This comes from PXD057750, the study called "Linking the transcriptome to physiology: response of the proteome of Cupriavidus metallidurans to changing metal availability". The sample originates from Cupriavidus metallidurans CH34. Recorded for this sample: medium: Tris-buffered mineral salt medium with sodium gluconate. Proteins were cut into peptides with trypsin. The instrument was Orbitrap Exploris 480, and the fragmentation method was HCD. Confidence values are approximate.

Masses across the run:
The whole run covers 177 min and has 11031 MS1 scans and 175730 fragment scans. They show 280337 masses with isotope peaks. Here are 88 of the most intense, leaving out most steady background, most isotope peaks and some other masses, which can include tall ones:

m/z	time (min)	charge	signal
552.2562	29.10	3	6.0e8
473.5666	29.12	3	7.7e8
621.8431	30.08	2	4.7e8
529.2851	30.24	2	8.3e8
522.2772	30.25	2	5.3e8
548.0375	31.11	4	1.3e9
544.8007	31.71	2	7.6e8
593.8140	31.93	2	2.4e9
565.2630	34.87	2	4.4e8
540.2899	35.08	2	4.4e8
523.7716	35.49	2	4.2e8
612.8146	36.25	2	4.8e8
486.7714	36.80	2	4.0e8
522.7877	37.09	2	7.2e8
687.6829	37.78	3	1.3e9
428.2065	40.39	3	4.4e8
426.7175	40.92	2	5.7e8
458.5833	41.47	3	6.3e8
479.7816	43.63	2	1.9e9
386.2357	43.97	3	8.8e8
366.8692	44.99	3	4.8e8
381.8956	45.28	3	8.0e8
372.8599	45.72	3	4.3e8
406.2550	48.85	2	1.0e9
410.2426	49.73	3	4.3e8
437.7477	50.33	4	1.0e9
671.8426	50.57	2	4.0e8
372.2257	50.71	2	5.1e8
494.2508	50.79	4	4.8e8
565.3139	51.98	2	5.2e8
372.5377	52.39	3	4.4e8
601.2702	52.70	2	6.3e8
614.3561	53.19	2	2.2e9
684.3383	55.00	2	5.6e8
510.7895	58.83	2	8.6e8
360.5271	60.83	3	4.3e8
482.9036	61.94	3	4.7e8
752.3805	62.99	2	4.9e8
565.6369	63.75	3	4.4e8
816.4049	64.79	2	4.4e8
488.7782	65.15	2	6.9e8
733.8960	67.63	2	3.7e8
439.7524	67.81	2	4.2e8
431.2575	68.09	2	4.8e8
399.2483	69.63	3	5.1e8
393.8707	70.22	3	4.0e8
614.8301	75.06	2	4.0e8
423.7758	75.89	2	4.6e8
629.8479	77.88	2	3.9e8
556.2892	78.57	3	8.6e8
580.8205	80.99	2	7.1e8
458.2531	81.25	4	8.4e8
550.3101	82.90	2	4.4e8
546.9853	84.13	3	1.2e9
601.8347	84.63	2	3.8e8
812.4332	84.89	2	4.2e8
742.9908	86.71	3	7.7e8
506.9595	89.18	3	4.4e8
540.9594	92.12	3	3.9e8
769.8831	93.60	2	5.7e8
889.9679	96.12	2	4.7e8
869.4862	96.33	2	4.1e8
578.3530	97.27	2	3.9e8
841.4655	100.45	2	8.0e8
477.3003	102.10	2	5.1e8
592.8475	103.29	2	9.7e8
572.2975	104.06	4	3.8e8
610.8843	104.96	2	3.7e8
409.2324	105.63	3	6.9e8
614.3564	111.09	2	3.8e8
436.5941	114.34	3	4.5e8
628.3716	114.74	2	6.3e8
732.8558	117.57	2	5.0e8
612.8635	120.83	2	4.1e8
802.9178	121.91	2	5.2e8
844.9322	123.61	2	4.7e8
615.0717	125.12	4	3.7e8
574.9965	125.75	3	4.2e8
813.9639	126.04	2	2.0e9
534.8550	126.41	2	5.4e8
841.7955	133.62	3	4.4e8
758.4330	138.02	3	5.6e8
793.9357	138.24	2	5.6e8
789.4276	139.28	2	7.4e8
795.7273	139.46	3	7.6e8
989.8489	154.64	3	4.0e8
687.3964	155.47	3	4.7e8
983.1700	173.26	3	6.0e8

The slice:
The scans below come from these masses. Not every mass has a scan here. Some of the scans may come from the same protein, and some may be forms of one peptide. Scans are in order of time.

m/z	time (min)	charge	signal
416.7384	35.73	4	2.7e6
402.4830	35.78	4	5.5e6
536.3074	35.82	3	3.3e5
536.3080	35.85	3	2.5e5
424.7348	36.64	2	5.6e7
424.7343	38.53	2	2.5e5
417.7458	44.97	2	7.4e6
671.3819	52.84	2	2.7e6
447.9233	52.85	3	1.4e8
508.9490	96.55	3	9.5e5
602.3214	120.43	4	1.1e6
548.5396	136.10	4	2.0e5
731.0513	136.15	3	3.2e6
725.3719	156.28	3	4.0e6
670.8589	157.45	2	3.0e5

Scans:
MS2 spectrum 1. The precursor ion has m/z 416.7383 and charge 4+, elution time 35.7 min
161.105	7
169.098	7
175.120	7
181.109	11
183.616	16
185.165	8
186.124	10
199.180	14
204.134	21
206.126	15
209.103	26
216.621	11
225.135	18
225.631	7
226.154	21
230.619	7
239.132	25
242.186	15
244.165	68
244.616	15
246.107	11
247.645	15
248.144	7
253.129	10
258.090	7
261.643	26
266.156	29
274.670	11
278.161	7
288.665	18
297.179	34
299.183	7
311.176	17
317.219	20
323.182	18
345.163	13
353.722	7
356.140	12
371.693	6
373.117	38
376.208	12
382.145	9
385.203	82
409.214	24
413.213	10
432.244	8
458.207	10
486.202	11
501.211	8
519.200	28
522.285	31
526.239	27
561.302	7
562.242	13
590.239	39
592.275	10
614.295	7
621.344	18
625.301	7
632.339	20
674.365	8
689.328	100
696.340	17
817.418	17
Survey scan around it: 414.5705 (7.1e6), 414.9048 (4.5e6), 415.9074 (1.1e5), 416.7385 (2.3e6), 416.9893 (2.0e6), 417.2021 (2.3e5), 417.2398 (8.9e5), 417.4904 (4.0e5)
Explained peaks: 204.134 (y2 +GK), 317.219 (y3 +I), 432.244 (y4 +D), 592.275 (y5 +C(+57.02)), 689.328 (y6 +P), 345.163 (y6++), 817.418 (y7 +K), 409.214 (y7++), 323.182 (b2 +HK(+57.02)), 261.643 (b4++ +AQ), 621.344 (b5 +V), 311.176 (b5++), 674.365 (b11++), 186.124 (y2-H2O), 376.208 (b3-H2O), 253.129 (b4-NH3++), 373.117 (int PC(+57.02)D), 486.202 (int PC(+57.02)DI), 501.211 (int KPC(+57.02)D)
Peptide call: HK(+57.02)AQVLLKPC(+57.02)DIGK
Confidence: possible
Close rivals: H(+57.02)KAQVLLKPC(+57.02)DIGK [unlikely]
Localization is not certain.
Protein: 2-hydroxychromene-2-carboxylate isomerase (Rmet_2968, Q1LJ35), if the peptide is right

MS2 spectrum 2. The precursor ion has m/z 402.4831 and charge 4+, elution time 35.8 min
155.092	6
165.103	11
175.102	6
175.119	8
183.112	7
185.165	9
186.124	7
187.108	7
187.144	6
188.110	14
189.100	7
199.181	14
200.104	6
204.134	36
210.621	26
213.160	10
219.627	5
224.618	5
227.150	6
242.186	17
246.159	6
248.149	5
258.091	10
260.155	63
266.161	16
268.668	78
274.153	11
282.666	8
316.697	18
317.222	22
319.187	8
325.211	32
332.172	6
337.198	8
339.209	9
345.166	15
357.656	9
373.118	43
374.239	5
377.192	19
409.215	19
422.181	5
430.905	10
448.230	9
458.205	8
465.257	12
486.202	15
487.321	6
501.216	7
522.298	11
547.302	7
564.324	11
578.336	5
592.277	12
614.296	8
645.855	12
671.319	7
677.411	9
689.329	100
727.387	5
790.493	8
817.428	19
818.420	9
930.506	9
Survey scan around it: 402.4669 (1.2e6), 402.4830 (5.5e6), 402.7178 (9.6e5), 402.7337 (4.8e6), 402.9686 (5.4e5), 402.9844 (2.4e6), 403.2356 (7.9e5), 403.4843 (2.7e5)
Explained peaks: 204.134 (y2 +GK), 317.222 (y3 +I), 592.277 (y5 +C(+57.02)D), 689.329 (y6 +P), 345.166 (y6++), 817.428 (y7 +K), 409.215 (y7++), 930.506 (y8 +L), 522.298 (y9++ +L), 266.161 (b2 +HK), 337.198 (b3 +A), 465.257 (b4 +Q), 564.324 (b5 +V), 282.666 (b5++), 677.411 (b6 +L), 339.209 (b6++), 790.493 (b7 +L), 645.855 (b11++), 430.905 (b11+++), 186.124 (y2-H2O), 187.108 (y2-NH3), 671.319 (y6-H2O), 248.149 (b2-H2O), 319.187 (b3-H2O), 448.230 (b4-NH3), 224.618 (b4-NH3++), 547.302 (b5-NH3), 274.153 (b5-NH3++), 185.165 (int VL-CO), 200.104 (int AQ), 213.160 (int VL), 242.186 (int LK), 258.091 (int PC(+57.02)), 373.118 (int PC(+57.02)D), 486.202 (int PC(+57.02)DI), 501.216 (int KPC(+57.02)D)
Peptide call: HKAQVLLKPC(+57.02)DIGK
Confidence: confident
Close rivals: n/a
Protein: 2-hydroxychromene-2-carboxylate isomerase (Rmet_2968, Q1LJ35)

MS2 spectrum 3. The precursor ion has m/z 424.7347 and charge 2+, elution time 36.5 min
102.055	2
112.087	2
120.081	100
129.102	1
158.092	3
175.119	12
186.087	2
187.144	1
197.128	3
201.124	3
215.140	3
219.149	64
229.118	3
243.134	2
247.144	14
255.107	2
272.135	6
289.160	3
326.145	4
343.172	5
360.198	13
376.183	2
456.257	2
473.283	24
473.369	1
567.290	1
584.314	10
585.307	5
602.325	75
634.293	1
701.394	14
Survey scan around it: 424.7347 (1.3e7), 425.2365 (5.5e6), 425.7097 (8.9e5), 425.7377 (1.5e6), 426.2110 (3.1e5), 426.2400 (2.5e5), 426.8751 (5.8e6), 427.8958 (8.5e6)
Explained peaks: 175.119 (y1 +R), 289.160 (y2 +N), 360.198 (y3 +A), 473.283 (y4 +I), 602.325 (y5 +E), 701.394 (y6 +V), 247.144 (b2 +FV), 376.183 (b3 +E), 158.092 (y1-NH3), 272.135 (y2-NH3), 343.172 (y3-NH3), 456.257 (y4-NH3), 584.314 (y5-H2O), 219.149 (a2), 186.087 (int AN), 201.124 (int VE-CO), 215.140 (int EI-CO), 229.118 (int VE), 243.134 (int EI), 102.055 (E immonium), 112.087 (R-NH3 immonium), 120.081 (F immonium)
Peptide call: FVEIANR
Confidence: confident
Close rivals: n/a
Protein: 2-hydroxychromene-2-carboxylate isomerase (Rmet_2968, Q1LJ35)

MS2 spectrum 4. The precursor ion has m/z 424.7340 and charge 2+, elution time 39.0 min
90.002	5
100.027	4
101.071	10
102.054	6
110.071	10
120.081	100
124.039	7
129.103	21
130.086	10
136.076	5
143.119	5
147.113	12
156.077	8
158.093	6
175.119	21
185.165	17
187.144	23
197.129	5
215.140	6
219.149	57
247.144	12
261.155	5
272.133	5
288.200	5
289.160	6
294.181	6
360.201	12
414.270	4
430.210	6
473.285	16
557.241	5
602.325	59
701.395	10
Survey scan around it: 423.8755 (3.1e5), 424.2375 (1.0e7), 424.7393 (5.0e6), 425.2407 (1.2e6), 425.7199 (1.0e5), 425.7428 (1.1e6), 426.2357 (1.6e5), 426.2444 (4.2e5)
Same precursor as scan 3, but 3 min later. The peaks in common include scan 3's b2, y1, y2, y3, y4, y5 and y6.
Explained peaks: 175.119 (y1 +R), 289.160 (y2 +N), 360.201 (y3 +A), 473.285 (y4 +I), 602.325 (y5 +E), 701.395 (y6 +V), 247.144 (b2 +FV), 158.093 (y1-NH3), 272.133 (y2-NH3), 219.149 (a2), 102.054 (E immonium), 120.081 (F immonium)
Peptide call: FVEIANR
Confidence: confident
Close rivals: n/a
Protein: 2-hydroxychromene-2-carboxylate isomerase (Rmet_2968, Q1LJ35)

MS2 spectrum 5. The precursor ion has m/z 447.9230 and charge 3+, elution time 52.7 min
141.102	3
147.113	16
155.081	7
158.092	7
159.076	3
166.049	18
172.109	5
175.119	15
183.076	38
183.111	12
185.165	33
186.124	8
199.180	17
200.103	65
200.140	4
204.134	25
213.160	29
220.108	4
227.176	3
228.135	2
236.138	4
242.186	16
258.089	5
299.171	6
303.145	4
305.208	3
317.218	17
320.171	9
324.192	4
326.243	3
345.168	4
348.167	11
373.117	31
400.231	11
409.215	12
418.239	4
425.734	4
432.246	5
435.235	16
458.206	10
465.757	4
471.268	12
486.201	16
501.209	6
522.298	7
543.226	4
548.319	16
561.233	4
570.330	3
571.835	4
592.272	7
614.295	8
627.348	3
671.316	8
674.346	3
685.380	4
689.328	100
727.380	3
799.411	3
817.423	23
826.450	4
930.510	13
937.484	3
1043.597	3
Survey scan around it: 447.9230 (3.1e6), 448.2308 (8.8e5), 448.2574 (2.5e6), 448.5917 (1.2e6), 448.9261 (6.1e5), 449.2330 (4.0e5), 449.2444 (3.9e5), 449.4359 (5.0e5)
Against scan 2, the neutral mass is about 265.16 Da lighter. The peaks in common include that scan's y3, y5, y6, y6++, y7, y7++, y8 and y9++. Moved by the same mass: that scan's b4 to 200.103 (b2 here), b5 to 299.171 (b3 here).
Explained peaks: 147.113 (y1 +K), 204.134 (y2 +G), 317.218 (y3 +I), 432.246 (y4 +D), 592.272 (y5 +C(+57.02)), 689.328 (y6 +P), 345.168 (y6++), 817.423 (y7 +K), 409.215 (y7++), 930.510 (y8 +L), 465.757 (y8++), 1043.597 (y9 +L), 522.298 (y9++), 571.835 (y10++ +V), 200.103 (b2 +AQ), 299.171 (b3 +V), 186.124 (y2-H2O), 671.316 (y6-H2O), 799.411 (y7-H2O), 627.348 (y11-NH3++), 183.076 (b2-NH3), 172.109 (a2), 185.165 (int VL-CO), 199.180 (int LL-CO), 200.140 (int QV-CO), 213.160 (int VL), 227.176 (int LL), 228.135 (int QV), 242.186 (int LK), 258.089 (int PC(+57.02)), 326.243 (int VLL), 373.117 (int PC(+57.02)D), 486.201 (int PC(+57.02)DI), 501.209 (int KPC(+57.02)D), 543.226 (int PC(+57.02)DIG)
Peptide call: AQVLLKPC(+57.02)DIGK
Confidence: confident
Close rivals: n/a
Protein: 2-hydroxychromene-2-carboxylate isomerase (Rmet_2968, Q1LJ35)

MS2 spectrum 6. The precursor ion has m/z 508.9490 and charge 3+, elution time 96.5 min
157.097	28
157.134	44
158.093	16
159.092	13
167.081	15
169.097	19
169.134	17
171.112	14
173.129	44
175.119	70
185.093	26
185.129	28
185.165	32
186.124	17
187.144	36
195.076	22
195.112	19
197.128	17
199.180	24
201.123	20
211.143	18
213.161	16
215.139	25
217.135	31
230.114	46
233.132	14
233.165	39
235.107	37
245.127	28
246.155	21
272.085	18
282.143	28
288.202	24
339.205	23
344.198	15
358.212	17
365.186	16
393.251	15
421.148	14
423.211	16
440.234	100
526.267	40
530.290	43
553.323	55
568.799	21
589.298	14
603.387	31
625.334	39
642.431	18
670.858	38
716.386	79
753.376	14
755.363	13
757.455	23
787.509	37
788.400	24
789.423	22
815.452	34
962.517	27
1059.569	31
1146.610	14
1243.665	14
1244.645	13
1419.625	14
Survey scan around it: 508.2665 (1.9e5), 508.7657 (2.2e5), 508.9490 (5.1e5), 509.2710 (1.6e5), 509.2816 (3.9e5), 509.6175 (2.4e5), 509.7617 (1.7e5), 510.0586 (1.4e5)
Explained peaks: 175.119 (y1 +R), 246.155 (y2 +A), 440.234 (y4 +GH), 553.323 (y5 +L), 716.386 (y6 +Y), 815.452 (y7 +V), 962.517 (y8 +F), 1059.569 (y9 +P), 530.290 (y9++), 1146.610 (y10 +S), 1243.665 (y11 +P), 670.858 (y12++ +P), 185.129 (b2 +LA), 158.093 (y1-NH3), 423.211 (y4-NH3), 157.134 (a2), 282.143 (int PPS), 344.198 (int PFV), 526.267 (int PPSPF), 625.334 (int PPSPFV)
Peptide call: LAPPSPFVYLGHAR
Confidence: confident
Close rivals: n/a
Protein: 2-hydroxychromene-2-carboxylate isomerase (Rmet_2968, Q1LJ35)

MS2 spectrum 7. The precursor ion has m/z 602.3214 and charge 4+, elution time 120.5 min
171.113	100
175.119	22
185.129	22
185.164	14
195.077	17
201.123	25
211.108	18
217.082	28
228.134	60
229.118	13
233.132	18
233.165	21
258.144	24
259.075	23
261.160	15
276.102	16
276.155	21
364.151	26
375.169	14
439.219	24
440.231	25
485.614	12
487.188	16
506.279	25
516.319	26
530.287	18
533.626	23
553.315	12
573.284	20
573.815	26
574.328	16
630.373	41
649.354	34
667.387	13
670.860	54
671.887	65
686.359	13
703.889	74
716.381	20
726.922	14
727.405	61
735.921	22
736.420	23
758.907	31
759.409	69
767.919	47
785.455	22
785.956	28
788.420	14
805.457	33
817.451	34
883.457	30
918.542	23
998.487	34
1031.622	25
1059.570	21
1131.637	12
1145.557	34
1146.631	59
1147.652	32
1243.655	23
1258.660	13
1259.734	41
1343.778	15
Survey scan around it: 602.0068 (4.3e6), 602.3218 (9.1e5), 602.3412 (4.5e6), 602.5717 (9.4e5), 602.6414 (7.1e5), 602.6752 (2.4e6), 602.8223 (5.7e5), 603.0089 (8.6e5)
Compared with scan 6, this peptide measures about 881.43 Da heavier. Recurring here: that scan's y1, y4, y5, y6, y9, y9++, y11 and y12++.
Explained peaks: 175.119 (y1 +R), 440.231 (y4 +GHA), 553.315 (y5 +L), 716.381 (y6 +Y), 1059.570 (y9 +PFV), 530.287 (y9++), 573.815 (y10++ +S), 1243.655 (y11 +P), 670.860 (y12++ +P)
Peptide call: SKQVEYFLAPPSPFVYLGHAR
Confidence: probable
Close rivals: n/a
Protein: 2-hydroxychromene-2-carboxylate isomerase (Rmet_2968, Q1LJ35)
Looks chimeric with: GIVQM(+15.99)LDLLRPIYEK/3 at m/z 602.01, with 171.113 (b2), 276.155 (y2), 439.219 (y3), 649.354 (y5), 805.457 (y6), 918.542 (y7), 1031.622 (y8), 1259.734 (y10)

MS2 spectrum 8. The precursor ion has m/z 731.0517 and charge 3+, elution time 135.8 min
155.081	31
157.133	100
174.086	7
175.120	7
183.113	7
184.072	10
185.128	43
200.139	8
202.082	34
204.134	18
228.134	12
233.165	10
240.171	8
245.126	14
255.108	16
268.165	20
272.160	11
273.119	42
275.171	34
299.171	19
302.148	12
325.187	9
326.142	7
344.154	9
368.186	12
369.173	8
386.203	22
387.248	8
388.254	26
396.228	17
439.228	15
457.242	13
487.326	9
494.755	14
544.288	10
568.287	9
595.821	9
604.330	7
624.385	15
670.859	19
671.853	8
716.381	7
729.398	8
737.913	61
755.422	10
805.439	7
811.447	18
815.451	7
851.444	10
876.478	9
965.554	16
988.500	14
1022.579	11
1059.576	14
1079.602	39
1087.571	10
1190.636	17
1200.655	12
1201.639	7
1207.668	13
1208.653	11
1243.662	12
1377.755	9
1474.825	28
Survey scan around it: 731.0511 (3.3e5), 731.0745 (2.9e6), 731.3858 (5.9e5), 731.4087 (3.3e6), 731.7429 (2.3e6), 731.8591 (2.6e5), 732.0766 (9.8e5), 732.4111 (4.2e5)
Relative to scan 7, the neutral mass is about 215.12 Da lighter. Shared peaks include scan 7's y1, y6, y9, y11 and y12++.
Explained peaks: 175.120 (y1 +R), 716.381 (y6), 815.451 (y7 +V), 1059.576 (y9 +PF), 1243.662 (y11 +PS), 670.859 (y12++ +P), 228.134 (b2 +QV), 200.139 (a2)
Peptide call: QVEYFLAPPSPFVYLGHAR
Confidence: probable
Close rivals: n/a
Protein: 2-hydroxychromene-2-carboxylate isomerase (Rmet_2968, Q1LJ35)
Looks chimeric with: AINSAIFPGIQGGPLMHVIAGK/3 at m/z 731.07, with 185.128 (b2), 204.134 (y2), 275.171 (y3), 299.171 (b3), 386.203 (b4), 388.254 (y4), 457.242 (b5), 487.326 (y5), 624.385 (y6), 755.422 (y7), 965.554 (y9), 1022.579 (y10), 1079.602 (y11), 1207.668 (y12), 1474.825 (y15)

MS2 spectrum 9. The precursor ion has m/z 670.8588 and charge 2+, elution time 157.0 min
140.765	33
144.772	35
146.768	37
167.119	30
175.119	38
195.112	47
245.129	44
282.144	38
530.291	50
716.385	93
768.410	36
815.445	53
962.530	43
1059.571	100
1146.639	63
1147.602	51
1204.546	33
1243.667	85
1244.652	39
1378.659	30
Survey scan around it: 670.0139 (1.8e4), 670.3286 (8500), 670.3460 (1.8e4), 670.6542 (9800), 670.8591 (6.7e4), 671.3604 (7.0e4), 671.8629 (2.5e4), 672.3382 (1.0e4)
Relative to scan 6, this peptide measures about 184.12 Da lighter. Recurring here: that scan's y1, y6, y7, y8, y9, y9++ and y11.
Explained peaks: 175.119 (y1 +R), 716.385 (y6), 815.445 (y7 +V), 962.530 (y8 +F), 1059.571 (y9 +P), 530.291 (y9++), 1243.667 (y11 +PS), 195.112 (b2 +PP), 282.144 (b3 +S), 167.119 (a2), 245.129 (int PF)
Peptide call: PPSPFVYLGHAR
Confidence: confident
Close rivals: n/a
Protein: 2-hydroxychromene-2-carboxylate isomerase (Rmet_2968, Q1LJ35)

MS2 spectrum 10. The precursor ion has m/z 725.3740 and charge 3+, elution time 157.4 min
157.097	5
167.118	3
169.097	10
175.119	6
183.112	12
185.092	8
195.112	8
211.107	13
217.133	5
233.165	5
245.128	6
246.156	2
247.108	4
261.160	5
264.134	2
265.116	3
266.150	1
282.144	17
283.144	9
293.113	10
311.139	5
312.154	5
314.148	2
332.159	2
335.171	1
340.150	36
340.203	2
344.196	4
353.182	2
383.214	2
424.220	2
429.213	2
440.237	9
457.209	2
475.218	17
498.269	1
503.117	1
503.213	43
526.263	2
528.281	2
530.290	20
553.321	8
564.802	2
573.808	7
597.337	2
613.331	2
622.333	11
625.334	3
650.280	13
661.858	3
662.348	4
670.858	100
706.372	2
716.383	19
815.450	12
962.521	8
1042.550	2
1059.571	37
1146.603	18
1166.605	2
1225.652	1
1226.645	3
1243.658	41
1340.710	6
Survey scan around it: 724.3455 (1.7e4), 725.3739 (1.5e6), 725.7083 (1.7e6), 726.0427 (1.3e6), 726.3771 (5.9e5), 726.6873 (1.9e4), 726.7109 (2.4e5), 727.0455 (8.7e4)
Against scan 8, the neutral mass is about 17.03 Da lighter. Shared peaks include that scan's y1, y6, y7, y9, y11 and y12++. Moved by the same mass: scan 8's b2 to 211.107.
Explained peaks: 175.119 (y1 +R), 246.156 (y2 +A), 383.214 (y3 +H), 440.237 (y4 +G), 553.321 (y5 +L), 716.383 (y6 +Y), 815.450 (y7 +V), 962.521 (y8 +F), 1059.571 (y9 +P), 530.290 (y9++), 1146.603 (y10 +S), 573.808 (y10++), 1243.658 (y11 +P), 622.333 (y11++), 1340.710 (y12 +P), 670.858 (y12++), 706.372 (y13++ +A), 211.107 (b2 +(-17.03)-QV), 340.150 (b3 +E), 503.213 (b4 +Y), 650.280 (b5 +F), 1042.550 (y9-NH3), 564.802 (y10-H2O++), 1225.652 (y11-H2O), 613.331 (y11-H2O++), 661.858 (y12-H2O++), 662.348 (y12-NH3++), 183.112 (a2), 312.154 (a3), 475.218 (a4), 157.097 (int PS-CO), 167.118 (int PP-CO), 169.097 (int AP), 185.092 (int PS), 195.112 (int PP), 217.133 (int PF-CO), 233.165 (int FL-CO), 245.128 (int PF), 261.160 (int FL), 264.134 (int PPS-H2O), 265.116 (int EY-CO), 266.150 (int APP), 282.144 (int PPS), 283.144 (int YF-CO), 293.113 (int EY), 311.139 (int YF), 314.148 (int SPF-H2O), 332.159 (int SPF), 344.196 (int PFV), 353.182 (int APPS), 424.220 (int YFL), 429.213 (int PSPF), 526.263 (int PPSPF), 528.281 (int PSPFV), 625.334 (int PPSPFV)
Peptide call: (-17.03)-QVEYFLAPPSPFVYLGHAR
Confidence: confident
Close rivals: n/a
Protein: 2-hydroxychromene-2-carboxylate isomerase (Rmet_2968, Q1LJ35)

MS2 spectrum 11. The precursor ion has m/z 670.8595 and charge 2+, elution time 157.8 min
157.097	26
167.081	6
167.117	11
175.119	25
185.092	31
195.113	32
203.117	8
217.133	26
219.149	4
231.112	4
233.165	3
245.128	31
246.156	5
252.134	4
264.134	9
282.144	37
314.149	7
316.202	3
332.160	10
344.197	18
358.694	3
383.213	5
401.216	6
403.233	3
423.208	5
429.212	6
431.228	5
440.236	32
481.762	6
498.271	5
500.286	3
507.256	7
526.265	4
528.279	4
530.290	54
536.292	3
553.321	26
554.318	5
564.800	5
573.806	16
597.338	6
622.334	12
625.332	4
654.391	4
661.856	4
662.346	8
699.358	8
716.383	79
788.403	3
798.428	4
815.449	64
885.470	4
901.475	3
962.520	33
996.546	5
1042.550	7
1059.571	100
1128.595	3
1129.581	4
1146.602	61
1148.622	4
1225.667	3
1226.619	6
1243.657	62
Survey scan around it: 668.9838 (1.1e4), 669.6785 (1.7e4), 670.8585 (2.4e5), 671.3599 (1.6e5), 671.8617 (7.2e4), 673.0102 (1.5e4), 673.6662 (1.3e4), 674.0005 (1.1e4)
The same precursor as scan 9. Shared peaks include that scan's b3, y1, y6, y7, y8, y9, y9++ and y11.
Explained peaks: 175.119 (y1 +R), 246.156 (y2 +A), 383.213 (y3 +H), 440.236 (y4 +G), 553.321 (y5 +L), 716.383 (y6 +Y), 358.694 (y6++), 815.449 (y7 +V), 962.520 (y8 +F), 481.762 (y8++), 1059.571 (y9 +P), 530.290 (y9++), 1146.602 (y10 +S), 573.806 (y10++), 1243.657 (y11 +P), 622.334 (y11++), 195.113 (b2 +PP), 282.144 (b3 +S), 526.265 (b5 +PF), 625.332 (b6 +V), 788.403 (b7 +Y), 901.475 (b8 +L), 423.208 (y4-NH3), 536.292 (y5-NH3), 699.358 (y6-NH3), 798.428 (y7-NH3), 1042.550 (y9-NH3), 1128.595 (y10-H2O), 1129.581 (y10-NH3), 564.800 (y10-H2O++), 1226.619 (y11-NH3), 264.134 (b3-H2O), 167.117 (a2), 498.271 (a5), 597.338 (a6), 661.856 (precursor-H2O++), 662.346 (precursor-NH3++), 157.097 (int PS-CO), 167.081 (int PS-H2O), 185.092 (int PS), 217.133 (int PF-CO), 245.128 (int PF), 314.149 (int SPF-H2O), 332.160 (int SPF), 344.197 (int PFV), 429.212 (int PSPF), 431.228 (int SPFV), 507.256 (int PFVY), 528.279 (int PSPFV)
Peptide call: PPSPFVYLGHAR
Confidence: confident
Close rivals: n/a
Protein: 2-hydroxychromene-2-carboxylate isomerase (Rmet_2968, Q1LJ35)

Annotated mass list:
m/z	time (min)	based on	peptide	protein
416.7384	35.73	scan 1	HK(+57.02)AQVLLKPC(+57.02)DIGK (uncertain)	2-hydroxychromene-2-carboxylate isomerase (Q1LJ35), if the peptide is right
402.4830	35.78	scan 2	HKAQVLLKPC(+57.02)DIGK	2-hydroxychromene-2-carboxylate isomerase (Q1LJ35)
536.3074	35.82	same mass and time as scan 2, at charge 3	HKAQVLLKPC(+57.02)DIGK	2-hydroxychromene-2-carboxylate isomerase (Q1LJ35)
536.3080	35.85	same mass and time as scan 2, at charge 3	HKAQVLLKPC(+57.02)DIGK	2-hydroxychromene-2-carboxylate isomerase (Q1LJ35)
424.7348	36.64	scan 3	FVEIANR	2-hydroxychromene-2-carboxylate isomerase (Q1LJ35)
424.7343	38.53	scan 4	FVEIANR	2-hydroxychromene-2-carboxylate isomerase (Q1LJ35)
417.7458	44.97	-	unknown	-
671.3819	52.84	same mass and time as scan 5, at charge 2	AQVLLKPC(+57.02)DIGK	2-hydroxychromene-2-carboxylate isomerase (Q1LJ35)
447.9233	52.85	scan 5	AQVLLKPC(+57.02)DIGK	2-hydroxychromene-2-carboxylate isomerase (Q1LJ35)
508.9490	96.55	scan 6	LAPPSPFVYLGHAR	2-hydroxychromene-2-carboxylate isomerase (Q1LJ35)
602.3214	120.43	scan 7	SKQVEYFLAPPSPFVYLGHAR	2-hydroxychromene-2-carboxylate isomerase (Q1LJ35)
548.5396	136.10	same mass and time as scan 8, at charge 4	QVEYFLAPPSPFVYLGHAR	2-hydroxychromene-2-carboxylate isomerase (Q1LJ35)
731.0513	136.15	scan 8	QVEYFLAPPSPFVYLGHAR	2-hydroxychromene-2-carboxylate isomerase (Q1LJ35)
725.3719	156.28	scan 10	(-17.03)-QVEYFLAPPSPFVYLGHAR	2-hydroxychromene-2-carboxylate isomerase (Q1LJ35)
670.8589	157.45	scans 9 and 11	PPSPFVYLGHAR	2-hydroxychromene-2-carboxylate isomerase (Q1LJ35)

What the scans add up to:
- Scans 2, 3, 4, 5, 6, 7, 8, 9, 10 and 11: 7 peptides of 2-hydroxychromene-2-carboxylate isomerase (Rmet_2968, Q1LJ35). These scans cover residues 2-43 of its 201 residues. Scan 1 may belong here too.